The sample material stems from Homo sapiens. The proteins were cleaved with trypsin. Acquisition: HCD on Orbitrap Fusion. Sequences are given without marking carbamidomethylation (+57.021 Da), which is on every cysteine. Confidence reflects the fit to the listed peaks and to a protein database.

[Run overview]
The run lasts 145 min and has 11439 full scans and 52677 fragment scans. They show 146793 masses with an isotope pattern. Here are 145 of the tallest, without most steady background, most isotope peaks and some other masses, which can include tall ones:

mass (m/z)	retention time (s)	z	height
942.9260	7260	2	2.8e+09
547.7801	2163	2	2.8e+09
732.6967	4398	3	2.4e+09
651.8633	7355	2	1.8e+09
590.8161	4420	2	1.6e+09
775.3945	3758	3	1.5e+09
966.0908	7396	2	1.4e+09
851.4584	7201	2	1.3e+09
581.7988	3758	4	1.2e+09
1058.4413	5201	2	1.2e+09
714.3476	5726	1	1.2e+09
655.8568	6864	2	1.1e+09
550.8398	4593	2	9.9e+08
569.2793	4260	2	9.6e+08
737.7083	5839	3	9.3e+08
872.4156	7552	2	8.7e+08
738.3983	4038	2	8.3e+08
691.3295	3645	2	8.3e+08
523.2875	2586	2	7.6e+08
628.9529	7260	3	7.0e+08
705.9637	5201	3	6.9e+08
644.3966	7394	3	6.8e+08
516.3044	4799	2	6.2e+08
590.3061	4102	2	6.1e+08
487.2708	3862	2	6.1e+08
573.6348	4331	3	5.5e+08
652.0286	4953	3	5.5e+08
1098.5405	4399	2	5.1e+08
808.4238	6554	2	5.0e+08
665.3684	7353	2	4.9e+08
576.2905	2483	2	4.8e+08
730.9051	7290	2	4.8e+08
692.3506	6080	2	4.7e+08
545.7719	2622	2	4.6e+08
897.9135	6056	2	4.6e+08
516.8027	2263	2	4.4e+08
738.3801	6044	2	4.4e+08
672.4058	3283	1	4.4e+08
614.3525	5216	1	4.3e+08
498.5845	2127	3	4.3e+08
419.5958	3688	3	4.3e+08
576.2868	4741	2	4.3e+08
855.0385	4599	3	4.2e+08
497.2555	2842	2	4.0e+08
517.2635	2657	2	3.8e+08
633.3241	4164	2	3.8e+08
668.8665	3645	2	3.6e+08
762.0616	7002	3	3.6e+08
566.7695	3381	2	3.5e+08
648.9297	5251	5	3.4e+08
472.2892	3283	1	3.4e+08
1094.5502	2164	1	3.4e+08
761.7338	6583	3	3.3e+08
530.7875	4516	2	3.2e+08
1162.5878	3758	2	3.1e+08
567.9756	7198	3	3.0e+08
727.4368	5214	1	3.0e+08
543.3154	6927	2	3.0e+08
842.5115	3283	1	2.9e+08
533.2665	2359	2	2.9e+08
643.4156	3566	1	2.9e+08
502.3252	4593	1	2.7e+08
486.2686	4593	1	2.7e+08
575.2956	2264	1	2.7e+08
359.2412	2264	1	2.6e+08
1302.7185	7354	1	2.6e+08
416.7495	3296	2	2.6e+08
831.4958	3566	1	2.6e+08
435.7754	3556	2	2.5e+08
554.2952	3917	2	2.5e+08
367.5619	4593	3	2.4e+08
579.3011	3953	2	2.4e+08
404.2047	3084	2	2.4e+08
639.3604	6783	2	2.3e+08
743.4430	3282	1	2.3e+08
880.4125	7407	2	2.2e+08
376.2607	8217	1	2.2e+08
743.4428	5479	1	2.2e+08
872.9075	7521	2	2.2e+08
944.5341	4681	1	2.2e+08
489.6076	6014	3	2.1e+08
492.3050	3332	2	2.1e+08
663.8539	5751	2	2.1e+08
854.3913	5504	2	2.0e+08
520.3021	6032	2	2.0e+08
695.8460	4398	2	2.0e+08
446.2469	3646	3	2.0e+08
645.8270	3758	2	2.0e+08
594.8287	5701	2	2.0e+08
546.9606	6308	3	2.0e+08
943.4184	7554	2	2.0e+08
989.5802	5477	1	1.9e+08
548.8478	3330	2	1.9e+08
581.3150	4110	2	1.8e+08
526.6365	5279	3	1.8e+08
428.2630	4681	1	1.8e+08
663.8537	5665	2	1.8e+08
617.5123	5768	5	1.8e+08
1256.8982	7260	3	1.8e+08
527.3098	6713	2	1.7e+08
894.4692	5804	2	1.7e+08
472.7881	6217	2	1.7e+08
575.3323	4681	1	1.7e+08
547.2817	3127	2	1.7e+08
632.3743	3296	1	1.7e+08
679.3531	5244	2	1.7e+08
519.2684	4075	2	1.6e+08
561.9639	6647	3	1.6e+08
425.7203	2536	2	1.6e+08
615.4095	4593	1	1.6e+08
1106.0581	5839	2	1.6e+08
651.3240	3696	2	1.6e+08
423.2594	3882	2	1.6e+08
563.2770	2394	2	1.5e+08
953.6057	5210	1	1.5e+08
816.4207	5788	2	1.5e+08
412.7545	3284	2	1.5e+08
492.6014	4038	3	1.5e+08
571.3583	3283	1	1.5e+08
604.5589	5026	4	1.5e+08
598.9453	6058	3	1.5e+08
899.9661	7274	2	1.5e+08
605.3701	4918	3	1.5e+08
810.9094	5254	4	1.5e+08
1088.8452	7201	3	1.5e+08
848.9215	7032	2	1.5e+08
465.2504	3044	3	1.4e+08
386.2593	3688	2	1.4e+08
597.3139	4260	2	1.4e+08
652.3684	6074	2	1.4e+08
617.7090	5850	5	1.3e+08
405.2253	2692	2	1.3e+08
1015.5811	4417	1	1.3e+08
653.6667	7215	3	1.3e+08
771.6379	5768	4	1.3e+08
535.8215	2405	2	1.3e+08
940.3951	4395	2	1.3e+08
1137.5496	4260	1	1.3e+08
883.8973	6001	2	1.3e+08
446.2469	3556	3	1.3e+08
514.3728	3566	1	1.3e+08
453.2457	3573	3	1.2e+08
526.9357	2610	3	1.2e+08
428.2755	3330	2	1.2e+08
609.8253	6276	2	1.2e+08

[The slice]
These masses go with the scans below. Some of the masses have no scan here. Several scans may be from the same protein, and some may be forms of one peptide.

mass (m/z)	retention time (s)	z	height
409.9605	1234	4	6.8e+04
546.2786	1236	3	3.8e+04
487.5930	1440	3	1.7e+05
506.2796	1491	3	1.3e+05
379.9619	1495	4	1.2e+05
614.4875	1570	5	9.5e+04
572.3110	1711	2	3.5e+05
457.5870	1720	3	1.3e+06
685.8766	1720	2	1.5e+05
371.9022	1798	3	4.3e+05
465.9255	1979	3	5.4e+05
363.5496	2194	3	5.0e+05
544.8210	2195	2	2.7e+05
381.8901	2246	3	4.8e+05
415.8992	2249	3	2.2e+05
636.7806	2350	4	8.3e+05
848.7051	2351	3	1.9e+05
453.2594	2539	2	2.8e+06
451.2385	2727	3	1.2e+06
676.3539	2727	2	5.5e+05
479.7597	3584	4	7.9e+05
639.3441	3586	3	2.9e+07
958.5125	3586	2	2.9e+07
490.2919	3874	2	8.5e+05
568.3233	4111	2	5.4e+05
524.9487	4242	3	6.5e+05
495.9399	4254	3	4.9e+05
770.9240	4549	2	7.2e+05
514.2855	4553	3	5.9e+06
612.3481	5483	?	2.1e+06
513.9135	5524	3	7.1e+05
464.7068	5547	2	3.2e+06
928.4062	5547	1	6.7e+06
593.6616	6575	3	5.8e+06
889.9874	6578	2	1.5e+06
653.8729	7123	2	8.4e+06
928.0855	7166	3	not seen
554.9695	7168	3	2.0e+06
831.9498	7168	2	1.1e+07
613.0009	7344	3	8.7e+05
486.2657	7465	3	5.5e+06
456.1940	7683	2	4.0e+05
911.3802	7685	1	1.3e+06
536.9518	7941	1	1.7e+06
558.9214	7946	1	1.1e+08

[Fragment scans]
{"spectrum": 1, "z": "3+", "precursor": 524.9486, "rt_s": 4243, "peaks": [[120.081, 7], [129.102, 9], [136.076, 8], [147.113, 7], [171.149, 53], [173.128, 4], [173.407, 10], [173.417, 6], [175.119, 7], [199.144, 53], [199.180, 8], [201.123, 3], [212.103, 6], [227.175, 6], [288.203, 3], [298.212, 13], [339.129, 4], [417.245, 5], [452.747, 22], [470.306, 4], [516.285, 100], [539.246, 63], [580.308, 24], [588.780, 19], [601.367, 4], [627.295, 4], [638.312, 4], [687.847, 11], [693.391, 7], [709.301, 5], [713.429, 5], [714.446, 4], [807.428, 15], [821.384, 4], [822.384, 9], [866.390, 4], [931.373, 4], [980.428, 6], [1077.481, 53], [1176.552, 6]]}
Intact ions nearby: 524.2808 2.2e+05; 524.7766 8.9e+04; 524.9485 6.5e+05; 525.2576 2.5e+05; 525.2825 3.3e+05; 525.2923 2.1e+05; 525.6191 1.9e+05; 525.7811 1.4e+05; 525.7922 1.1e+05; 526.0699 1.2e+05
What each peak is:
| m/z | ion |
|---|---|
| 147.113 | y1 |
| 866.390 | y6 |
| 980.428 | y7 |
| 1077.481 | y8 |
| 539.246 | y8^2+ |
| 1176.552 | y9 |
| 588.780 | y9^2+ |
| 638.312 | y10^2+ |
| 687.847 | y11^2+ |
| 199.144 | b2 |
| 298.212 | b3 |
| 129.102 | y1-H2O |
| 171.149 | a2 |
| 212.103 | internal PN |
Rank 1: VVVVVPNEEDW(+31.99)KK, high, 85%; alternatively anything else, very low, 15%

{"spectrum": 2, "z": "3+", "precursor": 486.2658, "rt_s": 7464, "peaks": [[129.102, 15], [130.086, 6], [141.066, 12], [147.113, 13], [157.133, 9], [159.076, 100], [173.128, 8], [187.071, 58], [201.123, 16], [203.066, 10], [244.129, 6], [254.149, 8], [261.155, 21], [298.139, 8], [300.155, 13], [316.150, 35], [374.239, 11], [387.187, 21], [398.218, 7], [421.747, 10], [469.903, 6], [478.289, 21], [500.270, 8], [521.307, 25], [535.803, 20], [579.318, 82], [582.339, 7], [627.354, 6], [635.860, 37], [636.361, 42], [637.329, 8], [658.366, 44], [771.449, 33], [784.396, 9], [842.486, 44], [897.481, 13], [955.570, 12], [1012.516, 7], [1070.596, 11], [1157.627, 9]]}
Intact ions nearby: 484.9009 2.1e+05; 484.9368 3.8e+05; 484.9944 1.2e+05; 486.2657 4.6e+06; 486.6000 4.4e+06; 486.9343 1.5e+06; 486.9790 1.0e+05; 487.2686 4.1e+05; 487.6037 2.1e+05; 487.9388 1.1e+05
What each peak is:
| m/z | ion |
|---|---|
| 147.113 | y1 |
| 261.155 | y2 |
| 374.239 | y3 |
| 521.307 | y4 |
| 658.366 | y5 |
| 771.449 | y6 |
| 842.486 | y7 |
| 421.747 | y7^2+ |
| 955.570 | y8 |
| 478.289 | y8^2+ |
| 1070.596 | y9 |
| 535.803 | y9^2+ |
| 1157.627 | y10 |
| 579.318 | y10^2+ |
| 635.860 | y11^2+ |
| 187.071 | b2 |
| 300.155 | b3 |
| 387.187 | b4 |
| 129.102 | y1-H2O |
| 130.086 | y1-NH3 |
| 244.129 | y2-NH3 |
| 159.076 | a2 |
| 173.128 | internal LS-CO |
| 201.123 | internal LS |
| 203.066 | internal SD |
| 298.139 | internal LSD-H2O |
| 316.150 | internal LSD |
| 398.218 | internal LHF |
| 636.361 | y11^2+ 13C |
Rank 1: DALSDLALHFLNK, very high, 99%

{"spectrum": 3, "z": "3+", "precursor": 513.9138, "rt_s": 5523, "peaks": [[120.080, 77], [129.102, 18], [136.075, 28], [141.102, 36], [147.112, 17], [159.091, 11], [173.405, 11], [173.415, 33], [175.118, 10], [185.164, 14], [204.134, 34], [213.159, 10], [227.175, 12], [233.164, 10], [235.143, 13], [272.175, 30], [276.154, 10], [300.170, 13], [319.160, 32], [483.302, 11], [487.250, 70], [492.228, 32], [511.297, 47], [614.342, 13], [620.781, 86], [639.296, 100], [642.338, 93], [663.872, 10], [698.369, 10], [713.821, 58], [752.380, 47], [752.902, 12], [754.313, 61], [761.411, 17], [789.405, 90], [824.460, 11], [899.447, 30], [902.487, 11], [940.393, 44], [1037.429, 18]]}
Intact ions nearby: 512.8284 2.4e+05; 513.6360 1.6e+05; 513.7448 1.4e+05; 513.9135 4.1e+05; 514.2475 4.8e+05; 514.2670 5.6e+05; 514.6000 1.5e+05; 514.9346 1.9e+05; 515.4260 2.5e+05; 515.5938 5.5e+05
What each peak is:
| m/z | ion |
|---|---|
| 147.112 | y1 |
| 204.134 | y2 |
| 319.160 | y3 |
| 487.250 | y5 |
| 620.781 | y11^2+ |
| 713.821 | y12^2+ |
| 300.170 | b2 |
| 129.102 | y1-H2O |
| 272.175 | a2 |
| 120.080 | immonium F |
| 136.075 | immonium Y |
| 159.091 | immonium W |
Rank 1: LWGDRYFDPAN(+0.98)GK, very high, 99%

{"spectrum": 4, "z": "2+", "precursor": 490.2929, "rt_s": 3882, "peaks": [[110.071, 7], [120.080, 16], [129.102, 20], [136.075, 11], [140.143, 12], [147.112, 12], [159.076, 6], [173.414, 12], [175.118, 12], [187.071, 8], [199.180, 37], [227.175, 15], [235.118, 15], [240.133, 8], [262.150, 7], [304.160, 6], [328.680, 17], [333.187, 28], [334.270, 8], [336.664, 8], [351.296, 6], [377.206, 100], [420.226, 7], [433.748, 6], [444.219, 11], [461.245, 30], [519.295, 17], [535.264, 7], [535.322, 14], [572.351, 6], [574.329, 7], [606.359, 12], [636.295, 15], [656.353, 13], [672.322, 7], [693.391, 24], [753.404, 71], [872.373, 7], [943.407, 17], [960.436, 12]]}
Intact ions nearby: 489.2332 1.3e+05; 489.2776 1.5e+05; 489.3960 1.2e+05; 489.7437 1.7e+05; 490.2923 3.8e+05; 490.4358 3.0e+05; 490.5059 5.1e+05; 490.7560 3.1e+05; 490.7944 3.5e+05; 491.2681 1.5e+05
What each peak is:
| m/z | ion |
|---|---|
| 147.112 | y1 |
| 420.226 | y3 |
| 519.295 | y4 |
| 656.353 | y5 |
| 328.680 | y5^2+ |
| 753.404 | y6 |
| 377.206 | y6^2+ |
| 433.748 | y7^2+ |
| 227.175 | b2 |
| 129.102 | y1-H2O |
| 199.180 | a2 |
| 235.118 | internal PH |
| 110.071 | immonium H |
Rank 1: LLPHVLCK, very high, 99%

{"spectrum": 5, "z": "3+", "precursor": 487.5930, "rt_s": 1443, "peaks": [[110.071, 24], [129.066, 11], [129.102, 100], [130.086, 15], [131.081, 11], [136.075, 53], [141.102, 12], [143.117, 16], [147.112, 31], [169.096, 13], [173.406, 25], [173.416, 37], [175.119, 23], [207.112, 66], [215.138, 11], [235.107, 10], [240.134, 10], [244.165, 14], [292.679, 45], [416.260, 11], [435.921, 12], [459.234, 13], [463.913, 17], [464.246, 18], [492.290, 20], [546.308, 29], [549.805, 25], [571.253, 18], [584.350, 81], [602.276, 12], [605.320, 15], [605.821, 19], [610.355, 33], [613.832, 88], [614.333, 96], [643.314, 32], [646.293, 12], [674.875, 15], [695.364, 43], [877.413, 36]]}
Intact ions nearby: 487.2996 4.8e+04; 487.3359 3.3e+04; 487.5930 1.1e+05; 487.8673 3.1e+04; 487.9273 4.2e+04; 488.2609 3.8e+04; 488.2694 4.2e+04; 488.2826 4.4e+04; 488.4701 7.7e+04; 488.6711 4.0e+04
What each peak is:
| m/z | ion |
|---|---|
| 175.119 | y1 |
| 416.260 | y3 |
| 584.350 | y5 |
| 292.679 | y5^2+ |
| 492.290 | y8^2+ |
| 549.805 | y9^2+ |
| 613.832 | y10^2+ |
| 695.364 | y11^2+ |
| 463.913 | y11^3+ |
| 235.107 | b2 |
| 877.413 | b7 |
| 605.320 | y10-NH3^2+ |
| 207.112 | a2 |
| 141.102 | internal PA-CO |
| 169.096 | internal PA |
| 136.075 | immonium Y |
| 464.246 | y11^3+ 13C |
| 605.821 | y10-NH3^2+ 13C |
| 614.333 | y10^2+ 13C |
Rank 1: AYQDRDKPAQIR, very high, 99%

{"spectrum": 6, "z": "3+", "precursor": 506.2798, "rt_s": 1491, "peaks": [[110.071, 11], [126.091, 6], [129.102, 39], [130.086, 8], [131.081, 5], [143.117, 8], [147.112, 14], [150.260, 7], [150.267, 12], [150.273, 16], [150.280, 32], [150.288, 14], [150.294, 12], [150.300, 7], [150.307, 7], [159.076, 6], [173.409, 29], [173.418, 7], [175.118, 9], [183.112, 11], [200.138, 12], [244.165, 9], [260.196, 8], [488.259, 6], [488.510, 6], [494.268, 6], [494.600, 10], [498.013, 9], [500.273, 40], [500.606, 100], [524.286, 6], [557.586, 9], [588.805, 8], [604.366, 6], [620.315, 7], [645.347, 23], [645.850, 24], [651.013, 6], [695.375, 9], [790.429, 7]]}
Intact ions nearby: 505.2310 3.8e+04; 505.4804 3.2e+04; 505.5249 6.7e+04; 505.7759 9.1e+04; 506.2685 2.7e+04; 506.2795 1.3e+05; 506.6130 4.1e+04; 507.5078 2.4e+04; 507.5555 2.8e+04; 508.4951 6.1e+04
What each peak is:
| m/z | ion |
|---|---|
| 147.112 | y1 |
| 260.196 | y2 |
| 604.366 | y5 |
| 790.429 | y7 |
| 524.286 | y9^2+ |
| 588.805 | y10^2+ |
| 645.347 | y11^2+ |
| 129.102 | y1-H2O |
| 130.086 | y1-NH3 |
| 620.315 | b11-H2O^2+ |
| 200.138 | a2 |
| 500.273 | precursor-H2O^3+ |
| 500.606 | precursor-NH3^3+ |
| 645.850 | y11^2+ 13C |
Rank 1: QVLEKEGESKELK, very high, 99%

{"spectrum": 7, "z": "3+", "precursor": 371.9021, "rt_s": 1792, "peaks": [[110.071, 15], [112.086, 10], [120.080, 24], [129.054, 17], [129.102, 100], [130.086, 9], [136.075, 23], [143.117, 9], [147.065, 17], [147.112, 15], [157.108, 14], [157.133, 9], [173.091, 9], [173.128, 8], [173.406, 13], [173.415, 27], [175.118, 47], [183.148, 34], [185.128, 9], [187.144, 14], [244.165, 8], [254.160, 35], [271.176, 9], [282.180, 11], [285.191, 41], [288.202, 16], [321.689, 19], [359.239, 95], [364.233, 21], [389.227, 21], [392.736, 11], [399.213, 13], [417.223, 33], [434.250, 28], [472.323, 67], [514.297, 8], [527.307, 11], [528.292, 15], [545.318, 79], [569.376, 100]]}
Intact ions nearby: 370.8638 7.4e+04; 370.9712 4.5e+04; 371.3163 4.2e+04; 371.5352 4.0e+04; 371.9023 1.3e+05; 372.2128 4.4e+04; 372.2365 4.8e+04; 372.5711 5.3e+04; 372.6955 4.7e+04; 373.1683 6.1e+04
What each peak is:
| m/z | ion |
|---|---|
| 175.118 | y1 |
| 288.202 | y2 |
| 359.239 | y3 |
| 472.323 | y4 |
| 569.376 | y5 |
| 285.191 | y5^2+ |
| 254.160 | b2 |
| 417.223 | b3 |
| 545.318 | b4 |
| 321.689 | b5^2+ |
| 157.108 | y1-H2O |
| 271.176 | y2-NH3 |
| 399.213 | b3-H2O |
| 527.307 | b4-H2O |
| 528.292 | b4-NH3 |
| 389.227 | a3 |
| 157.133 | internal IA-CO |
| 185.128 | internal IA |
| 282.180 | internal PIA |
| 112.086 | immonium R-NH3 |
| 136.075 | immonium Y |
Rank 1: RPYKPIALR, very high, 99%

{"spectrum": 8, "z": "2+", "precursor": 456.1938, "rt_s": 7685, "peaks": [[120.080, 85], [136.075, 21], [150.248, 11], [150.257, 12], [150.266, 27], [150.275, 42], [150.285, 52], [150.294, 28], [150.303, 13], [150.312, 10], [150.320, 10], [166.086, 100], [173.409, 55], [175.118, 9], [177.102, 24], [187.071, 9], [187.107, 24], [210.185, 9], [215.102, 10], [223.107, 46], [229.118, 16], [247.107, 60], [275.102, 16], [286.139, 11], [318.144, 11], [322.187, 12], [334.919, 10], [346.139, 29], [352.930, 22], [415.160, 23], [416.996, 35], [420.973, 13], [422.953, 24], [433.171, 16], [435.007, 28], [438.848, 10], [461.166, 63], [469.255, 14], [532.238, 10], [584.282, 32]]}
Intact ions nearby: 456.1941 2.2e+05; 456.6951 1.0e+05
What each peak is:
| m/z | ion |
|---|---|
| 166.086 | y1 |
| 223.107 | y2 |
| 275.102 | b2 |
| 346.139 | b3 |
| 461.166 | b4 |
| 247.107 | a2 |
| 318.144 | a3 |
| 433.171 | a4 |
| 187.071 | internal AD |
| 187.107 | internal DV-CO |
| 215.102 | internal DV |
| 229.118 | internal VE |
| 286.139 | internal ADV |
| 120.080 | immonium F |
| 136.075 | immonium Y |
Rank 1: (-17.03)-QYADVEGF, very high, 99%

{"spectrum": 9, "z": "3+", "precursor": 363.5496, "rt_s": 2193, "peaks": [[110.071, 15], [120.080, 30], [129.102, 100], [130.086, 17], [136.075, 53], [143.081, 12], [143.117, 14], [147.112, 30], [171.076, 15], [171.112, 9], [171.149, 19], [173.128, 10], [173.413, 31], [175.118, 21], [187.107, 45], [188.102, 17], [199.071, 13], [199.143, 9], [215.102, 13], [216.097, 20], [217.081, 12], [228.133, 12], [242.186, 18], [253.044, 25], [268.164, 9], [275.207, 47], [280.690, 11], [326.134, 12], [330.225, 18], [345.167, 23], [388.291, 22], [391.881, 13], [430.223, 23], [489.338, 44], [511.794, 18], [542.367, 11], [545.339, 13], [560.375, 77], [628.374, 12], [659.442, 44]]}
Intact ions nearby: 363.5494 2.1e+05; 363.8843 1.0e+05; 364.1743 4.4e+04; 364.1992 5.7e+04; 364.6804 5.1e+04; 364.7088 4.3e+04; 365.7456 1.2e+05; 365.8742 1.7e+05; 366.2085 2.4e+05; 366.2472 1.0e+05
What each peak is:
| m/z | ion |
|---|---|
| 147.112 | y1 |
| 275.207 | y2 |
| 388.291 | y3 |
| 489.338 | y4 |
| 560.375 | y5 |
| 280.690 | y5^2+ |
| 659.442 | y6 |
| 330.225 | y6^2+ |
| 216.097 | b2 |
| 129.102 | y1-H2O |
| 130.086 | y1-NH3 |
| 542.367 | y5-H2O |
| 199.071 | b2-NH3 |
| 188.102 | a2 |
Rank 1: NTDVVATLKK, very high, 99%

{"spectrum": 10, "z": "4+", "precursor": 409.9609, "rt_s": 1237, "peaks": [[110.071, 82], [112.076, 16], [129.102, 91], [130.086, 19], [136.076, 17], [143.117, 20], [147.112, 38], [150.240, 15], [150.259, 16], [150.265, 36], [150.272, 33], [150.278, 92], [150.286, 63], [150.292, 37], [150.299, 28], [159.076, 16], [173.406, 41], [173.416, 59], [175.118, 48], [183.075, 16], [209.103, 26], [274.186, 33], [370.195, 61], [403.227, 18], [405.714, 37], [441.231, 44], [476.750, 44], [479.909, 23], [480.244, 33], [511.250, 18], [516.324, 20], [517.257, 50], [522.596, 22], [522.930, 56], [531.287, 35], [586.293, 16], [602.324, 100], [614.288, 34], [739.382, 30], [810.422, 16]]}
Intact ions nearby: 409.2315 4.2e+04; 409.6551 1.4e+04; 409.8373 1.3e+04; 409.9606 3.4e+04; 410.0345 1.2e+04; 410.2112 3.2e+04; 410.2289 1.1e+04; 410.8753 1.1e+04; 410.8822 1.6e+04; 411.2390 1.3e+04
What each peak is:
| m/z | ion |
|---|---|
| 175.118 | y1 |
| 274.186 | y2 |
| 403.227 | y3 |
| 531.287 | y4 |
| 602.324 | y5 |
| 739.382 | y6 |
| 370.195 | y6^2+ |
| 810.422 | y7 |
| 405.714 | y7^2+ |
| 441.231 | y8^2+ |
| 476.750 | y9^2+ |
| 479.909 | y13^3+ |
| 522.596 | y14^3+ |
| 614.288 | b5 |
| 183.075 | b2-NH3 |
| 586.293 | a5 |
| 209.103 | internal AH |
| 110.071 | immonium H |
| 480.244 | y13^3+ 13C |
Rank 1: AQREEAAAAHAQEVR, very high, 99%

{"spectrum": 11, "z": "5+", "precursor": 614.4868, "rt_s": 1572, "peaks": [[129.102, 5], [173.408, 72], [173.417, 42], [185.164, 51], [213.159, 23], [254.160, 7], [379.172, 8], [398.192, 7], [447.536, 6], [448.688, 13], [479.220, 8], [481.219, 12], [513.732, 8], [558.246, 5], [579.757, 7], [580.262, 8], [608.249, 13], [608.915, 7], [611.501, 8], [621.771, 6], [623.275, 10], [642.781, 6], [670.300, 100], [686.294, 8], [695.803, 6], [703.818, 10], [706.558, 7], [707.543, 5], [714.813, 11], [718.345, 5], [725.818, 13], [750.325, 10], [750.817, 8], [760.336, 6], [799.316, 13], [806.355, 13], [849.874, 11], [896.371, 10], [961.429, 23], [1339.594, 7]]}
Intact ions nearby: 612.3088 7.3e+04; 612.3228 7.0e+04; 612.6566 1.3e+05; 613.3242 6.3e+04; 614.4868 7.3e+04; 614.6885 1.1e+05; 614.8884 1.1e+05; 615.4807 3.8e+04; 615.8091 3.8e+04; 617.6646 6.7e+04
What each peak is:
| m/z | ion |
|---|---|
| 961.429 | y10 |
| 481.219 | y10^2+ |
| 621.771 | y13^2+ |
| 1339.594 | y14 |
| 670.300 | y14^2+ |
| 806.355 | y17^2+ |
| 849.874 | y18^2+ |
| 213.159 | b2 |
| 725.818 | y15-NH3^2+ |
| 185.164 | a2 |
| 254.160 | internal PR |
| 379.172 | internal PGSH |
Rank 1: LVPRPGSGSSSGSSNSGSQPGSHPGSQSGSGER, low, 60%; alternatively anything else, low, 40%

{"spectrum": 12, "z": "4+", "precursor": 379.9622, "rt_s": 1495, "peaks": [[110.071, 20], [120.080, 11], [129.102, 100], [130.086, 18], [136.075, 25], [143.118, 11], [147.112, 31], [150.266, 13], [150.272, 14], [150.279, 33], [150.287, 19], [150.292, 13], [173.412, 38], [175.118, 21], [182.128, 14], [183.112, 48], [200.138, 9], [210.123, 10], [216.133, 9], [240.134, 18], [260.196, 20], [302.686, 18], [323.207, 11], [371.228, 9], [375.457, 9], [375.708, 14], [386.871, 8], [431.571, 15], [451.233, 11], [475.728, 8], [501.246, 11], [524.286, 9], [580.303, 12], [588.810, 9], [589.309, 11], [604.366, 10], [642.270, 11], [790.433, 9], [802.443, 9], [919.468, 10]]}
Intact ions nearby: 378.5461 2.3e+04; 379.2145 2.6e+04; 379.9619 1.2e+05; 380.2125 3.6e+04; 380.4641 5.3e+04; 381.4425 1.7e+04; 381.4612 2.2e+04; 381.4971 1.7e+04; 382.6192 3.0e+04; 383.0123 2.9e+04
The same neutral mass as scan 6, in a different charge state and at about the same time. Recurring here: scan 6's y1, y2, y5, y7, y9^2+ and y10^2+.
What each peak is:
| m/z | ion |
|---|---|
| 147.112 | y1 |
| 260.196 | y2 |
| 604.366 | y5 |
| 302.686 | y5^2+ |
| 790.433 | y7 |
| 919.468 | y8 |
| 524.286 | y9^2+ |
| 588.810 | y10^2+ |
| 129.102 | y1-H2O |
| 130.086 | y1-NH3 |
| 371.228 | y3-H2O |
| 451.233 | y8-H2O^2+ |
| 210.123 | b2-H2O |
| 323.207 | b3-H2O |
| 200.138 | a2 |
| 375.457 | precursor-H2O^4+ |
| 375.708 | precursor-H2O^4+ 13C |
| 589.309 | y10^2+ 13C |
Rank 1: QVLEKEGESKELK, very high, 99%

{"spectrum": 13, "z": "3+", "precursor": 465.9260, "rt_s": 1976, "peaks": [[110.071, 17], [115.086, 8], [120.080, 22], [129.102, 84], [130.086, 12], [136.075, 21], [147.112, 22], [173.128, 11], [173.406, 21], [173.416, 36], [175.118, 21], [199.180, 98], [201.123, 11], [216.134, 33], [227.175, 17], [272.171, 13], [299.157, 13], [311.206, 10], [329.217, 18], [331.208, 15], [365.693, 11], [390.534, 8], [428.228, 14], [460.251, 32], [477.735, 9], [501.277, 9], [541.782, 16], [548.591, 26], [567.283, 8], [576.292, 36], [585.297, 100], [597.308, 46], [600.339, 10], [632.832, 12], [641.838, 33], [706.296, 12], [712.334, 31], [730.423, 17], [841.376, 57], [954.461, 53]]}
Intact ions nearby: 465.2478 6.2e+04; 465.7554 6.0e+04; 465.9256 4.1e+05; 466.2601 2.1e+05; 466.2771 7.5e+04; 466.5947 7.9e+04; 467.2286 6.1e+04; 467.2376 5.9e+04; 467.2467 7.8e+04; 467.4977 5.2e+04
What each peak is:
| m/z | ion |
|---|---|
| 175.118 | y1 |
| 331.208 | y3 |
| 460.251 | y4 |
| 597.308 | y5 |
| 299.157 | y5^2+ |
| 712.334 | y6 |
| 841.376 | y7 |
| 954.461 | y8 |
| 477.735 | y8^2+ |
| 541.782 | y9^2+ |
| 585.297 | y10^2+ |
| 390.534 | y10^3+ |
| 641.838 | y11^2+ |
| 428.228 | y11^3+ |
| 227.175 | b2 |
| 576.292 | y10-H2O^2+ |
| 632.832 | y11-H2O^2+ |
| 199.180 | a2 |
| 173.128 | internal IS-CO |
| 201.123 | internal IS |
| 216.134 | internal SK |
| 311.206 | internal ISK-H2O |
| 329.217 | internal ISK |
| 110.071 | immonium H |
Rank 1: IISKIEN(+0.98)HEGVR, very high, 99%

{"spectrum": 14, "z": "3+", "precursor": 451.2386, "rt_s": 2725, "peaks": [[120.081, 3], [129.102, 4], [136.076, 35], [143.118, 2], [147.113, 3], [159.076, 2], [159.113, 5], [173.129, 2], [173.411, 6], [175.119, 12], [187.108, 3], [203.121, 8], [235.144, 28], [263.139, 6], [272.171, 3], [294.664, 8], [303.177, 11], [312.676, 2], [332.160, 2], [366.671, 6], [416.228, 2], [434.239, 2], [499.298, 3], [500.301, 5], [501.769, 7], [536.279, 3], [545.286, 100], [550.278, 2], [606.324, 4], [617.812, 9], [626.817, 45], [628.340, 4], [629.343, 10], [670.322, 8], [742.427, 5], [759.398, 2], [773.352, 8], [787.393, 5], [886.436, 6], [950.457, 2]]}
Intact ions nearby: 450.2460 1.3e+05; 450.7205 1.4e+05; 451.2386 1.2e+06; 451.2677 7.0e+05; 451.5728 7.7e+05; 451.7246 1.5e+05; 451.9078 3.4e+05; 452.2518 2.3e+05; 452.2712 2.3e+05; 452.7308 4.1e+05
What each peak is:
| m/z | ion |
|---|---|
| 175.119 | y1 |
| 303.177 | y2 |
| 294.664 | y4^2+ |
| 501.769 | y8^2+ |
| 545.286 | y9^2+ |
| 626.817 | y10^2+ |
| 263.139 | b2 |
| 773.352 | y6-NH3 |
| 886.436 | y7-NH3 |
| 536.279 | y9-H2O^2+ |
| 617.812 | y10-H2O^2+ |
| 332.160 | b3-H2O |
| 235.144 | a2 |
| 159.113 | internal SV-CO |
| 187.108 | internal SV |
| 136.076 | immonium Y |
Rank 1: VYSVLSDREQR, very high, 99%

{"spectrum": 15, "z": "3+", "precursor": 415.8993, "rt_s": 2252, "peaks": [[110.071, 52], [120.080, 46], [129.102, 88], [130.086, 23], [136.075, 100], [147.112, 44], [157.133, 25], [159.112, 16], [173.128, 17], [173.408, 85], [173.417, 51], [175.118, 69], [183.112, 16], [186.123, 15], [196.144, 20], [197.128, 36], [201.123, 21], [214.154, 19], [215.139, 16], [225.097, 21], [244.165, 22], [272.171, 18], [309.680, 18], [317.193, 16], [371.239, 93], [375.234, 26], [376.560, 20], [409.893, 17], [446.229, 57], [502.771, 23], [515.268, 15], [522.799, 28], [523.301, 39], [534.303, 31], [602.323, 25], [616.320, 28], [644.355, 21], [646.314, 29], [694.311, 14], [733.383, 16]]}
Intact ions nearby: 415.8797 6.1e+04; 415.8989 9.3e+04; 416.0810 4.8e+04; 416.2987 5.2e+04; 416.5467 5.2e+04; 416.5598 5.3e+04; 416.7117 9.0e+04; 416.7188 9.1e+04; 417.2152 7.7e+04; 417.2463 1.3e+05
What each peak is:
| m/z | ion |
|---|---|
| 175.118 | y1 |
| 375.234 | y3 |
| 309.680 | y5^2+ |
| 733.383 | y6 |
| 446.229 | y8^2+ |
| 502.771 | y9^2+ |
| 214.154 | a2 |
| 409.893 | precursor-H2O^3+ |
Rank 1: QILSADDKTVR, very high, 99%

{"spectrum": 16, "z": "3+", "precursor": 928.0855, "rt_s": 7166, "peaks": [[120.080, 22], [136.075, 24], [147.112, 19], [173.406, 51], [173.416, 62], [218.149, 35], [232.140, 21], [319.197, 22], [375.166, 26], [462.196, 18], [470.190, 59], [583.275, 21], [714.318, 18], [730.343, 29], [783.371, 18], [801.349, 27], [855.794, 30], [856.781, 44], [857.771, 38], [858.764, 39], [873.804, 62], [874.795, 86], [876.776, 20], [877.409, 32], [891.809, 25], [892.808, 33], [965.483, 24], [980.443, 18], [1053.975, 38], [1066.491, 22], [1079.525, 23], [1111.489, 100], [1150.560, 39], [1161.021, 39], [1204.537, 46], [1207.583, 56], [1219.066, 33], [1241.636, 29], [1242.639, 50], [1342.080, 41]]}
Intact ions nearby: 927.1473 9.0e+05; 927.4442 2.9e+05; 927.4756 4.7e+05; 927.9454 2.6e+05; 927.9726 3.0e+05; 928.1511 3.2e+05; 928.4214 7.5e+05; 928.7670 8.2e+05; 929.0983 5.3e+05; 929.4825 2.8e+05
What each peak is:
| m/z | ion |
|---|---|
| 232.140 | y2 |
| 714.318 | y6 |
| 801.349 | y7 |
| 980.443 | y17^2+ |
| 1053.975 | y18^2+ |
| 1111.489 | y19^2+ |
| 1161.021 | y20^2+ |
| 1204.537 | y21^2+ |
| 1342.080 | y23^2+ |
| 375.166 | b3 |
| 462.196 | b4 |
| 1066.491 | b9 |
| 120.080 | immonium F |
| 136.075 | immonium Y |
Rank 1: VGW(+31.99)SVDFSRPQLGEDEFSYGFDGR, low, 40%; alternatively anything else, low, 60%

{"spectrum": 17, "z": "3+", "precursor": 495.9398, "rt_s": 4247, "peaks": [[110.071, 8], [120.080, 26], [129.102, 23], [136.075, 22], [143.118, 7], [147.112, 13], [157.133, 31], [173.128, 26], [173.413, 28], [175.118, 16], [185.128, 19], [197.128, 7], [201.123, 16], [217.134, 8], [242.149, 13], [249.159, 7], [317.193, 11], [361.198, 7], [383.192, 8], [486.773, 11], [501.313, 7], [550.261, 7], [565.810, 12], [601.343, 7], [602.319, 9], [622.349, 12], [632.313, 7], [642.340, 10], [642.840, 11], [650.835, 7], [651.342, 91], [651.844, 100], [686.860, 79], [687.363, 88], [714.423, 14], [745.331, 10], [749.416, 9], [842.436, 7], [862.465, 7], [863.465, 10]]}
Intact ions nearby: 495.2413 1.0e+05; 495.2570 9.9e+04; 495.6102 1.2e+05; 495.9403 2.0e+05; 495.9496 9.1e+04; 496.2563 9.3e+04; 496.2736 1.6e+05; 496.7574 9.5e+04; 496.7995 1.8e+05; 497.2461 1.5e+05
What each peak is:
| m/z | ion |
|---|---|
| 175.118 | y1 |
| 317.193 | y3 |
| 501.313 | y5 |
| 651.342 | y12^2+ |
| 686.860 | y13^2+ |
| 185.128 | b2 |
| 242.149 | b3 |
| 642.340 | y12-H2O^2+ |
| 157.133 | a2 |
| 642.840 | y12-H2O^2+ 13C |
| 651.844 | y12^2+ 13C |
| 687.363 | y13^2+ 13C |
Rank 1: LAGTERDLEAIAAR, high, 90%

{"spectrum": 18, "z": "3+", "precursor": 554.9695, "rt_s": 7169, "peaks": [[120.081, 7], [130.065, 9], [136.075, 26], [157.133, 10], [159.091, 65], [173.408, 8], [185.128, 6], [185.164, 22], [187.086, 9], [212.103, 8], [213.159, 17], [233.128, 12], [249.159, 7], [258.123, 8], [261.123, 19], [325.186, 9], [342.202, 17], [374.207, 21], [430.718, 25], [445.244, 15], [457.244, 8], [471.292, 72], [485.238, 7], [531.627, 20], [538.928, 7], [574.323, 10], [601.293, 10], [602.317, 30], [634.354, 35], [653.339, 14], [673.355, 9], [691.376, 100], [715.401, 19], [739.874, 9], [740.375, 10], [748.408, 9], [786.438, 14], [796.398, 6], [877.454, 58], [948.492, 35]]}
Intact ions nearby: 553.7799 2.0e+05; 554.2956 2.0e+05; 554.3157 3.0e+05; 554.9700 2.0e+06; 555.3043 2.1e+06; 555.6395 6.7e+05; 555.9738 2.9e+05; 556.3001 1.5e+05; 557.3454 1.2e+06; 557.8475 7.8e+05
What each peak is:
| m/z | ion |
|---|---|
| 471.292 | y4 |
| 634.354 | y5 |
| 691.376 | y6 |
| 877.454 | y7 |
| 948.492 | y8 |
| 213.159 | b2 |
| 342.202 | b3 |
| 602.317 | b5 |
| 715.401 | b6 |
| 786.438 | b7 |
| 430.718 | y7-NH3^2+ |
| 185.164 | a2 |
| 574.323 | a5 |
| 157.133 | internal IA-CO |
| 185.128 | internal IA |
| 212.103 | internal PN |
| 233.128 | internal PY-CO |
| 258.123 | internal AW |
| 261.123 | internal PY |
| 325.186 | internal PNL |
| 374.207 | internal PYI |
| 445.244 | internal PYIA |
| 136.075 | immonium Y |
| 159.091 | immonium W |
Rank 1: IVEPYIAWGYPNLK, very high, 99%

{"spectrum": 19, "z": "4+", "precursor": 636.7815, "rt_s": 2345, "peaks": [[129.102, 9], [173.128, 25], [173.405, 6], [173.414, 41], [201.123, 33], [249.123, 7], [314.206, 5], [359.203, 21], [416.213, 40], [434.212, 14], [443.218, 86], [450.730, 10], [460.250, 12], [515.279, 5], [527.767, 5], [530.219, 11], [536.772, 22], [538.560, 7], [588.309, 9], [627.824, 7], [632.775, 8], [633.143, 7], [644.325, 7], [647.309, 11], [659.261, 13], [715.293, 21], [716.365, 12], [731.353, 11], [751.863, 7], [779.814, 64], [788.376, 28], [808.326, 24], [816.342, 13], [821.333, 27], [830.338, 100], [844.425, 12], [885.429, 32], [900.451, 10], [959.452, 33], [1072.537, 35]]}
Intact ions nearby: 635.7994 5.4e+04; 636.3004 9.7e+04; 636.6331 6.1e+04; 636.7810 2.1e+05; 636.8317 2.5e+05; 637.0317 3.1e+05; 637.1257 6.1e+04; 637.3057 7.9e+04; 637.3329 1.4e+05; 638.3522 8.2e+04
What each peak is:
| m/z | ion |
|---|---|
| 416.213 | y4 |
| 515.279 | y5 |
| 644.325 | y6 |
| 731.353 | y7 |
| 788.376 | y8 |
| 885.429 | y9 |
| 443.218 | y9^2+ |
| 530.219 | b4 |
| 659.261 | b5 |
| 715.293 | b12^2+ |
| 779.814 | b13^2+ |
| 830.338 | b14^2+ |
| 129.102 | y1-H2O |
| 434.212 | y9-H2O^2+ |
| 821.333 | b14-H2O^2+ |
Rank 1: REEDEPEERSGDETPGSEVPGDK, high, 90%

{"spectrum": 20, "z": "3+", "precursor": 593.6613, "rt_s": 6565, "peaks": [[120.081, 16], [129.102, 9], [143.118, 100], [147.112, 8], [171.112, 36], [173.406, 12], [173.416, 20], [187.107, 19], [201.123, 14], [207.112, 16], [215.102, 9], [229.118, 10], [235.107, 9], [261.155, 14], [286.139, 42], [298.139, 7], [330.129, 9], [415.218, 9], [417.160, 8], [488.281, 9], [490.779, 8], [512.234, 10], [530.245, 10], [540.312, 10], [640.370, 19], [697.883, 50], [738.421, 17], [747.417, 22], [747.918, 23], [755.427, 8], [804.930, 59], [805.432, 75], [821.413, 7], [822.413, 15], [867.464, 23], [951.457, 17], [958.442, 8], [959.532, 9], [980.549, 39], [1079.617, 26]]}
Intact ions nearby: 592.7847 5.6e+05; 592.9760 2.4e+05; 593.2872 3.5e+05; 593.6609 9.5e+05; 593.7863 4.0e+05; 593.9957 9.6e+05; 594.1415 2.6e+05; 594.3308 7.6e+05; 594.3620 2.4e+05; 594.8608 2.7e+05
What each peak is:
| m/z | ion |
|---|---|
| 147.112 | y1 |
| 261.155 | y2 |
| 488.281 | y4 |
| 738.421 | y6 |
| 867.464 | y7 |
| 980.549 | y8 |
| 490.779 | y8^2+ |
| 1079.617 | y9 |
| 540.312 | y9^2+ |
| 640.370 | y11^2+ |
| 697.883 | y12^2+ |
| 747.417 | y13^2+ |
| 804.930 | y14^2+ |
| 171.112 | b2 |
| 286.139 | b3 |
| 129.102 | y1-H2O |
| 143.118 | a2 |
| 187.107 | internal DV-CO |
| 201.123 | internal SL |
| 215.102 | internal DV |
| 229.118 | internal LD |
| 330.129 | internal DVD |
| 415.218 | internal VDSL |
| 417.160 | internal DVDS |
| 747.918 | y13^2+ 13C |
| 805.432 | y14^2+ 13C |
Rank 1: GLDVDSLVIEHIQVNK, very high, 99%

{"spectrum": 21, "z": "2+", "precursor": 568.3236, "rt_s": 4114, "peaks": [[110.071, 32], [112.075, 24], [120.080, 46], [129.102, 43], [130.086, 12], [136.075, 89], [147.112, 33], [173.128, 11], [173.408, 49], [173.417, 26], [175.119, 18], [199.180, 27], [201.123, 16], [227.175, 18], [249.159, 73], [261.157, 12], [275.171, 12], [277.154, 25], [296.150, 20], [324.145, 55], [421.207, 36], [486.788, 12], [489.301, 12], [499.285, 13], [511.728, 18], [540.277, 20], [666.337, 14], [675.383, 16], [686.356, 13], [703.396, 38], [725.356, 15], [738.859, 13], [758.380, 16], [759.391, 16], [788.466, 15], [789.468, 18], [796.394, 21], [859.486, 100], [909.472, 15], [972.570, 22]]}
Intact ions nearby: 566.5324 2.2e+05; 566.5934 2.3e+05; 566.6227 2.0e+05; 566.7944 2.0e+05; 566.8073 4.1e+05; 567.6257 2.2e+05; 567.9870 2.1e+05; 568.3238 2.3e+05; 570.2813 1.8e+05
What each peak is:
| m/z | ion |
|---|---|
| 147.112 | y1 |
| 275.171 | y2 |
| 489.301 | y4 |
| 703.396 | y6 |
| 859.486 | y7 |
| 972.570 | y8 |
| 486.788 | y8^2+ |
| 277.154 | b2 |
| 129.102 | y1-H2O |
| 130.086 | y1-NH3 |
| 249.159 | a2 |
| 136.075 | immonium Y |
Rank 1: YLK(+27.99)DVTLQK, high, 90%

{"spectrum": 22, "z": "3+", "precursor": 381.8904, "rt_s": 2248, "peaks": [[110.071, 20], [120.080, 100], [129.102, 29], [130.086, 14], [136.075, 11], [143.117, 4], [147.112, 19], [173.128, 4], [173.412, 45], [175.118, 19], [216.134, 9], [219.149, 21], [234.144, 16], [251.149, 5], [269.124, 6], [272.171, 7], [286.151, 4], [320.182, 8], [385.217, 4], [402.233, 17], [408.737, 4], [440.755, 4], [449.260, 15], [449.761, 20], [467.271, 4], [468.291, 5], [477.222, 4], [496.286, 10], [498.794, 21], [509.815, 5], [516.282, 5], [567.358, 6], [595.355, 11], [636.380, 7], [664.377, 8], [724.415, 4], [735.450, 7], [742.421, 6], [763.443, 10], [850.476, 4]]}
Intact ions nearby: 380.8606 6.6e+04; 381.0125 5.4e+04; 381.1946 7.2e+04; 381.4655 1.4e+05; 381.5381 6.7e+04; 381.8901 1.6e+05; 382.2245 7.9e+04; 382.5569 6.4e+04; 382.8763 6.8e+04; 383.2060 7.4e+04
What each peak is:
| m/z | ion |
|---|---|
| 147.112 | y1 |
| 234.144 | y2 |
| 402.233 | y4 |
| 449.260 | y8^2+ |
| 498.794 | y9^2+ |
| 742.421 | b6 |
| 129.102 | y1-H2O |
| 130.086 | y1-NH3 |
| 216.134 | y2-H2O |
| 724.415 | b6-H2O |
| 219.149 | a2 |
| 286.151 | internal ER |
| 385.217 | internal VER |
| 496.286 | internal ERPL |
| 120.080 | immonium F |
Rank 1: FVERPLPASK, very high, 99%

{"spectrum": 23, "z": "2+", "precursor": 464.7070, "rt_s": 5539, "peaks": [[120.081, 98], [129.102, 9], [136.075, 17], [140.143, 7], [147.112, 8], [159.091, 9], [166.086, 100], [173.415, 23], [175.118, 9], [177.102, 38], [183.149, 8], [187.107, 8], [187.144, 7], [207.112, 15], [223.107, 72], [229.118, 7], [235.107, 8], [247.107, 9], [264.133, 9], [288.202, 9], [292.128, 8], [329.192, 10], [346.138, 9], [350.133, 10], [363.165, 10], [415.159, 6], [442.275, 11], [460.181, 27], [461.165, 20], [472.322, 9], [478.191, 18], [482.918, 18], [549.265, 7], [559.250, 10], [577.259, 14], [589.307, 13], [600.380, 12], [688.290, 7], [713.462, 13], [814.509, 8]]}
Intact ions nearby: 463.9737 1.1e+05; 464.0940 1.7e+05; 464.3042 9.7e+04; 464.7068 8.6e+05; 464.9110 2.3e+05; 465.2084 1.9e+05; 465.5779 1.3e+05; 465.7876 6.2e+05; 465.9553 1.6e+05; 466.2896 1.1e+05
Against scan 8, the neutral mass is about 17.03 Da heavier. The peaks in common include scan 8's y1 and y2. Shifted by that mass: scan 8's b2 to 292.128, b3 to 363.165, b4 to 478.191.
What each peak is:
| m/z | ion |
|---|---|
| 166.086 | y1 |
| 223.107 | y2 |
| 292.128 | b2 |
| 363.165 | b3 |
| 478.191 | b4 |
| 577.259 | b5 |
| 346.138 | b3-NH3 |
| 460.181 | b4-H2O |
| 461.165 | b4-NH3 |
| 559.250 | b5-H2O |
| 688.290 | b6-H2O |
| 264.133 | a2 |
| 549.265 | a5 |
| 207.112 | internal YA-CO |
| 229.118 | internal VE |
| 235.107 | internal YA |
| 350.133 | internal YAD |
| 120.081 | immonium F |
| 136.075 | immonium Y |
Rank 1: QYADVEGF, very high, 99%

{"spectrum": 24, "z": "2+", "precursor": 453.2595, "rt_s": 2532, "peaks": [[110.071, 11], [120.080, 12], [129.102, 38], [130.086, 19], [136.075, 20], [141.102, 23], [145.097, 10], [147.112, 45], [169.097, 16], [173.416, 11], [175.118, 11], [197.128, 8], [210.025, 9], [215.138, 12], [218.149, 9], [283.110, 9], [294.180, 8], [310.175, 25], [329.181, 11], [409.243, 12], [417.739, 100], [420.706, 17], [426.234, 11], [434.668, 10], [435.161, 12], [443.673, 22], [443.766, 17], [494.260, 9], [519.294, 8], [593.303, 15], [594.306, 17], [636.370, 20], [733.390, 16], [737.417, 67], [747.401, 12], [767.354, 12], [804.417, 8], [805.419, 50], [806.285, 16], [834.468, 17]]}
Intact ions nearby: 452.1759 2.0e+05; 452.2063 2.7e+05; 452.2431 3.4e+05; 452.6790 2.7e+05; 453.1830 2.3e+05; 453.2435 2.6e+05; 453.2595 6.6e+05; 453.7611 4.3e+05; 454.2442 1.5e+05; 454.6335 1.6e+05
What each peak is:
| m/z | ion |
|---|---|
| 147.112 | y1 |
| 310.175 | y2 |
| 409.243 | y3 |
| 636.370 | y5 |
| 737.417 | y6 |
| 834.468 | y7 |
| 417.739 | y7^2+ |
| 169.097 | b2 |
| 129.102 | y1-H2O |
| 130.086 | y1-NH3 |
| 141.102 | a2 |
| 329.181 | internal TNI |
| 426.234 | internal PTNI |
| 136.075 | immonium Y |
Rank 1: APTNIVYK, very high, 99%

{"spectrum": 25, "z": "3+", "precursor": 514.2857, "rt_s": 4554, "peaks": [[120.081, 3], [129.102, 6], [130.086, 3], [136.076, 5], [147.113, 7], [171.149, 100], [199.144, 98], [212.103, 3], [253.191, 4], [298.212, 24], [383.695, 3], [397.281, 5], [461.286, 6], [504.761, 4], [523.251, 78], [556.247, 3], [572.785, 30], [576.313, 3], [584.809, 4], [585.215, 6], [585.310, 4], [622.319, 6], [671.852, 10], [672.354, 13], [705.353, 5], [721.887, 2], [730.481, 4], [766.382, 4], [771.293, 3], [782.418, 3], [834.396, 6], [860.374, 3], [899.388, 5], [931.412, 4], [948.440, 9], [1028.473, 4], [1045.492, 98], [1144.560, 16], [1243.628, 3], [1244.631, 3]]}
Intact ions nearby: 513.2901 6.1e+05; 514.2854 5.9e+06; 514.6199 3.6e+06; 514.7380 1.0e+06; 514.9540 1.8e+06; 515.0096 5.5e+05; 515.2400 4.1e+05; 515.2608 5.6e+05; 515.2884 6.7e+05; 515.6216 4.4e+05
Compared with scan 1, the neutral mass is about 31.99 Da lighter. Recurring here: scan 1's b2, b3 and y1. Shifted by that mass, divided by the ion's charge: that scan's y6 to 834.396, y7 to 948.440, y8 to 1045.492, y8^2+ to 523.251, y9 to 1144.560.
What each peak is:
| m/z | ion |
|---|---|
| 147.113 | y1 |
| 461.286 | y3 |
| 576.313 | y4 |
| 705.353 | y5 |
| 834.396 | y6 |
| 948.440 | y7 |
| 1045.492 | y8 |
| 523.251 | y8^2+ |
| 1144.560 | y9 |
| 572.785 | y9^2+ |
| 1243.628 | y10 |
| 622.319 | y10^2+ |
| 671.852 | y11^2+ |
| 199.144 | b2 |
| 298.212 | b3 |
| 397.281 | b4 |
| 129.102 | y1-H2O |
| 130.086 | y1-NH3 |
| 931.412 | y7-NH3 |
| 1028.473 | y8-NH3 |
| 171.149 | a2 |
| 212.103 | internal PN |
| 585.215 | internal PNEED |
| 771.293 | internal PNEEDW |
| 672.354 | y11^2+ 13C |
| 1244.631 | y10 13C |
Rank 1: VVVVVPNEEDWKK, very high, 99%

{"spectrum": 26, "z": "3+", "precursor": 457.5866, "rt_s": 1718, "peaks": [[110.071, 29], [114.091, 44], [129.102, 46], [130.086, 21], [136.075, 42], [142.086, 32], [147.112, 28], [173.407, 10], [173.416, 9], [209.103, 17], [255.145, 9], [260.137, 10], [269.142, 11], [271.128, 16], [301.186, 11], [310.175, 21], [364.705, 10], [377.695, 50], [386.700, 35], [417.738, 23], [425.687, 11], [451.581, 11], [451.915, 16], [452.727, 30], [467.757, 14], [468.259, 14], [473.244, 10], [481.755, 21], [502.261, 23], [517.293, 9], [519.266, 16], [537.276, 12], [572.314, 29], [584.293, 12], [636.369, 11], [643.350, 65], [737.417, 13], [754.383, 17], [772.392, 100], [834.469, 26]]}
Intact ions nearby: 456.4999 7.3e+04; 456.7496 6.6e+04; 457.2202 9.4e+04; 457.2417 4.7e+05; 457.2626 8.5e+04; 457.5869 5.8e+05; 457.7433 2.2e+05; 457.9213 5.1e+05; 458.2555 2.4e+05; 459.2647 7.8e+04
Against scan 24, the neutral mass is about 465.23 Da heavier. Recurring here: that scan's y1, y2, y5, y6, y7 and y7^2+.
What each peak is:
| m/z | ion |
|---|---|
| 147.112 | y1 |
| 310.175 | y2 |
| 636.369 | y5 |
| 737.417 | y6 |
| 834.469 | y7 |
| 417.738 | y7^2+ |
| 209.103 | b2 |
| 537.276 | b5 |
| 269.142 | b5^2+ |
| 481.755 | b9^2+ |
| 129.102 | y1-H2O |
| 130.086 | y1-NH3 |
| 519.266 | b5-H2O |
| 260.137 | b5-H2O^2+ |
| 473.244 | b9-NH3^2+ |
| 451.581 | precursor-H2O^3+ |
| 110.071 | immonium H |
| 136.075 | immonium Y |
| 451.915 | precursor-H2O^3+ 13C |
Rank 1: HAEKAPTNIVYK, very high, 99%

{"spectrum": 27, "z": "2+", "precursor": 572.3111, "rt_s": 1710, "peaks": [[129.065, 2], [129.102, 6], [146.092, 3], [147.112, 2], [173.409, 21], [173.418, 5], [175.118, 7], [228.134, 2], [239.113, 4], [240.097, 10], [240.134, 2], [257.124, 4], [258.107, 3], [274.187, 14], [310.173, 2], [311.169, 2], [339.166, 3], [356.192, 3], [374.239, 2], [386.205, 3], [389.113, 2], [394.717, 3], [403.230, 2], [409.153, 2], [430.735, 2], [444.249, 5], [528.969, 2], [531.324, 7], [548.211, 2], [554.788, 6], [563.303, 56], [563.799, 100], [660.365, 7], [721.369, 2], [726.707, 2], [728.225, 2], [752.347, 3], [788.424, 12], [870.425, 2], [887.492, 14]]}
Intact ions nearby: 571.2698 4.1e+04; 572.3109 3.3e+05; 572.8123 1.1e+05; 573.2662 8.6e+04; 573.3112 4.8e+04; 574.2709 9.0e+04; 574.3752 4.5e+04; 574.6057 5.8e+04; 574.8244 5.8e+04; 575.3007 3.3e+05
What each peak is:
| m/z | ion |
|---|---|
| 175.118 | y1 |
| 274.187 | y2 |
| 403.230 | y3 |
| 531.324 | y4 |
| 660.365 | y5 |
| 788.424 | y6 |
| 394.717 | y6^2+ |
| 887.492 | y7 |
| 444.249 | y7^2+ |
| 257.124 | b2 |
| 356.192 | b3 |
| 870.425 | b7 |
| 386.205 | y3-NH3 |
| 239.113 | b2-H2O |
| 240.097 | b2-NH3 |
| 339.166 | b3-NH3 |
| 563.303 | precursor-H2O^2+ |
| 563.799 | precursor-NH3^2+ |
| 228.134 | internal QV |
| 258.107 | internal QE |
Rank 1: QQVQEKEVR, very high, 99%

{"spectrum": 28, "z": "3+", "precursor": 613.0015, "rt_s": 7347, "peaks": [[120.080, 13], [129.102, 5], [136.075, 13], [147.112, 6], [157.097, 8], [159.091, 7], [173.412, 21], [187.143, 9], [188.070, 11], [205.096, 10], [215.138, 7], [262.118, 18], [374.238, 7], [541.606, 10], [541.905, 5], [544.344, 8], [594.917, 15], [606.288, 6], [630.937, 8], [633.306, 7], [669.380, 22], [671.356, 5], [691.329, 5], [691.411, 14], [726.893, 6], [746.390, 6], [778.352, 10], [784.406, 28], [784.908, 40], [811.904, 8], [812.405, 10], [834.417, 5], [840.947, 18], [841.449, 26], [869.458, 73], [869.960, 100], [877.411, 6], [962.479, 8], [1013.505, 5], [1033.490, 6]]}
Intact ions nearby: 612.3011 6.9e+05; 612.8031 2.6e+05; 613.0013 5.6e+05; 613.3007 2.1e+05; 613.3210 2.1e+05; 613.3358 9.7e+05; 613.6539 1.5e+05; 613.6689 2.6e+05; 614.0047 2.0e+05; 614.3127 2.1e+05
What each peak is:
| m/z | ion |
|---|---|
| 147.112 | y1 |
| 374.238 | y3 |
| 544.344 | y5 |
| 691.411 | y6 |
| 669.380 | y11^2+ |
| 726.893 | y12^2+ |
| 784.406 | y13^2+ |
| 840.947 | y14^2+ |
| 869.458 | y15^2+ |
| 157.097 | b2 |
| 1033.490 | b9 |
| 129.102 | a2 |
| 120.080 | immonium F |
| 136.075 | immonium Y |
| 784.908 | y13^2+ 13C |
| 841.449 | y14^2+ 13C |
| 869.960 | y15^2+ 13C |
Rank 1: VGIDDVRDYLFAVNIK, very high, 99%

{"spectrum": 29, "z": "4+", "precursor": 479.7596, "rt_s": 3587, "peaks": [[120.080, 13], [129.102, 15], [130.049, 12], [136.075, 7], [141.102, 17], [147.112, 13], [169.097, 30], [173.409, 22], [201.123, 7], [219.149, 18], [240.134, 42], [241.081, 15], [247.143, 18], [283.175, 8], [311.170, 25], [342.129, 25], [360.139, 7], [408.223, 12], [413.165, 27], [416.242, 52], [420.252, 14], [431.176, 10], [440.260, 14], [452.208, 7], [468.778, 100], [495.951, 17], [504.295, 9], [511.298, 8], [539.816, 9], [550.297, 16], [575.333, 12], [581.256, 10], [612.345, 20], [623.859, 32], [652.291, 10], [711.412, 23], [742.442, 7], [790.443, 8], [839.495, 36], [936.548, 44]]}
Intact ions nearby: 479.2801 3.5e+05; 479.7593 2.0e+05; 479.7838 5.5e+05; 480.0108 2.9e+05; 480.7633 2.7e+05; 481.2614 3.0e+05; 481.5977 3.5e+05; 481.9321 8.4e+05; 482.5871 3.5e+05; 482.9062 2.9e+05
What each peak is:
| m/z | ion |
|---|---|
| 147.112 | y1 |
| 742.442 | y7 |
| 839.495 | y8 |
| 420.252 | y8^2+ |
| 936.548 | y9 |
| 468.778 | y9^2+ |
| 504.295 | y10^2+ |
| 539.816 | y11^2+ |
| 575.333 | y12^2+ |
| 623.859 | y13^2+ |
| 416.242 | y13^3+ |
| 495.951 | y16^3+ |
| 130.049 | b1 |
| 360.139 | b3 |
| 431.176 | b4 |
| 129.102 | y1-H2O |
| 241.081 | b2-H2O |
| 342.129 | b3-H2O |
| 413.165 | b4-H2O |
| 581.256 | b6-H2O |
| 652.291 | b7-H2O |
| 141.102 | internal AP-CO |
| 169.097 | internal AP |
| 240.134 | internal APA |
| 311.170 | internal APAA |
| 408.223 | internal PAAPA |
Rank 1: (+42.01)-SETAPAAPAAAPPAEKAPVK, very high, 99%

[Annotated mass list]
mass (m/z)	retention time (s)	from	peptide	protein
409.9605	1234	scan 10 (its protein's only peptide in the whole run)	AQREEAAAAHAQEVR	CROCC (rests on one peptide)
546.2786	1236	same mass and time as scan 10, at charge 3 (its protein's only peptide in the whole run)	AQREEAAAAHAQEVR	CROCC (rests on one peptide)
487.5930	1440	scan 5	AYQDRDKPAQIR	CCT4
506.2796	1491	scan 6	QVLEKEGESKELK	NUMA1
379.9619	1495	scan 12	QVLEKEGESKELK	NUMA1
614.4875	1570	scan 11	LVPRPGSGSSSGSSNSGSQPGSHPGSQSGSGER (uncertain)	MAP4K4, if the peptide is right
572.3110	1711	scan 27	QQVQEKEVR	NUMA1
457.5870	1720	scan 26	HAEKAPTNIVYK	RPA2
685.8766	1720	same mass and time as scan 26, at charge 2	HAEKAPTNIVYK	RPA2
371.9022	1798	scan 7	RPYKPIALR	MTA1
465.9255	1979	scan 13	IISKIEN(+0.98)HEGVR	PKM
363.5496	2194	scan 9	NTDVVATLKK	HDGFL2
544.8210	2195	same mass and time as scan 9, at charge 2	NTDVVATLKK	HDGFL2
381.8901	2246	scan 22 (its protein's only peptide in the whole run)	FVERPLPASK	PRDM8 (rests on one peptide)
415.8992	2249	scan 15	QILSADDKTVR	STRAP
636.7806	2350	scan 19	REEDEPEERSGDETPGSEVPGDK	HNRNPUL2
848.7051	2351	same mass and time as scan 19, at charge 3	REEDEPEERSGDETPGSEVPGDK	HNRNPUL2
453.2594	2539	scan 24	APTNIVYK	RPA2
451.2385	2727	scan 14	VYSVLSDREQR	DNAJC9
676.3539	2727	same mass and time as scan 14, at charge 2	VYSVLSDREQR	DNAJC9
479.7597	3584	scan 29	(+42.01)-SETAPAAPAAAPPAEKAPVK	H1-2
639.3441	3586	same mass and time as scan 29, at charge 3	(+42.01)-SETAPAAPAAAPPAEKAPVK	H1-2
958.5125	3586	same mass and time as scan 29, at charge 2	(+42.01)-SETAPAAPAAAPPAEKAPVK	H1-2
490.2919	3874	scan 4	LLPHVLCK	HNRNPUL2
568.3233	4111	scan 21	YLK(+27.99)DVTLQK	RPL17
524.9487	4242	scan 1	VVVVVPNEEDW(+31.99)KK	HNRNPUL2
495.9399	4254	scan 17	LAGTERDLEAIAAR	SPTBN2
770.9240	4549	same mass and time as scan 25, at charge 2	VVVVVPNEEDWKK	HNRNPUL2
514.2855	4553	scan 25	VVVVVPNEEDWKK	HNRNPUL2
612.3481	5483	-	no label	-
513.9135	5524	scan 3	LWGDRYFDPAN(+0.98)GK	EEF2
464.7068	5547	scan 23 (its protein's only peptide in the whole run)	QYADVEGF	HNRNPK (or a close relative) (rests on one peptide)
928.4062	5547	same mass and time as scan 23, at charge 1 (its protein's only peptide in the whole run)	QYADVEGF	HNRNPK (or a close relative) (rests on one peptide)
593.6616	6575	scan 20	GLDVDSLVIEHIQVNK	RPL17
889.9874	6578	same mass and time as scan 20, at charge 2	GLDVDSLVIEHIQVNK	RPL17
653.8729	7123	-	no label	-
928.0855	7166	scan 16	VGW(+31.99)SVDFSRPQLGEDEFSYGFDGR (only a guess)	HNRNPUL2, if the peptide is right
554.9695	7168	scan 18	IVEPYIAWGYPNLK	RPL7
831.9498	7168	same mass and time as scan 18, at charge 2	IVEPYIAWGYPNLK	RPL7
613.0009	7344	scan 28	VGIDDVRDYLFAVNIK	CMTR1
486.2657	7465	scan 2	DALSDLALHFLNK	CCT4
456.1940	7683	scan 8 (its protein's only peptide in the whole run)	(-17.03)-QYADVEGF	HNRNPK (or a close relative) (rests on one peptide)
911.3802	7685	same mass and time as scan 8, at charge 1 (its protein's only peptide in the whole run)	(-17.03)-QYADVEGF	HNRNPK (or a close relative) (rests on one peptide)
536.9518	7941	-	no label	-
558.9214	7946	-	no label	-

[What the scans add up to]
- Scans 1, 4, 19 and 25: 3 peptides of Heterogeneous nuclear ribonucleoprotein U-like protein 2 (HNRNPUL2, Q1KMD3). These scans cover residues 152-174, 399-406 and 559-571 of its 747 residues. Scan 16 may belong here too.
- Scans 2 and 5: 2 peptides of T-complex protein 1 subunit delta (CCT4, P50991). These scans cover residues 23-34 and 307-319 of its 539 residues.
- Scans 6, 12 and 27: 2 peptides of Nuclear mitotic apparatus protein 1 (NUMA1, Q14980). These scans cover residues 886-894 and 1240-1252 of its 2115 residues.
- Scans 20 and 21: 2 peptides of Large ribosomal subunit protein uL22 (RPL17, P18621). These scans cover residues 47-55 and 106-121 of its 184 residues.
- Scans 24 and 26: 2 peptides of Replication protein A 32 kDa subunit (RPA2, P15927). These scans cover residues 82-93 of its 270 residues.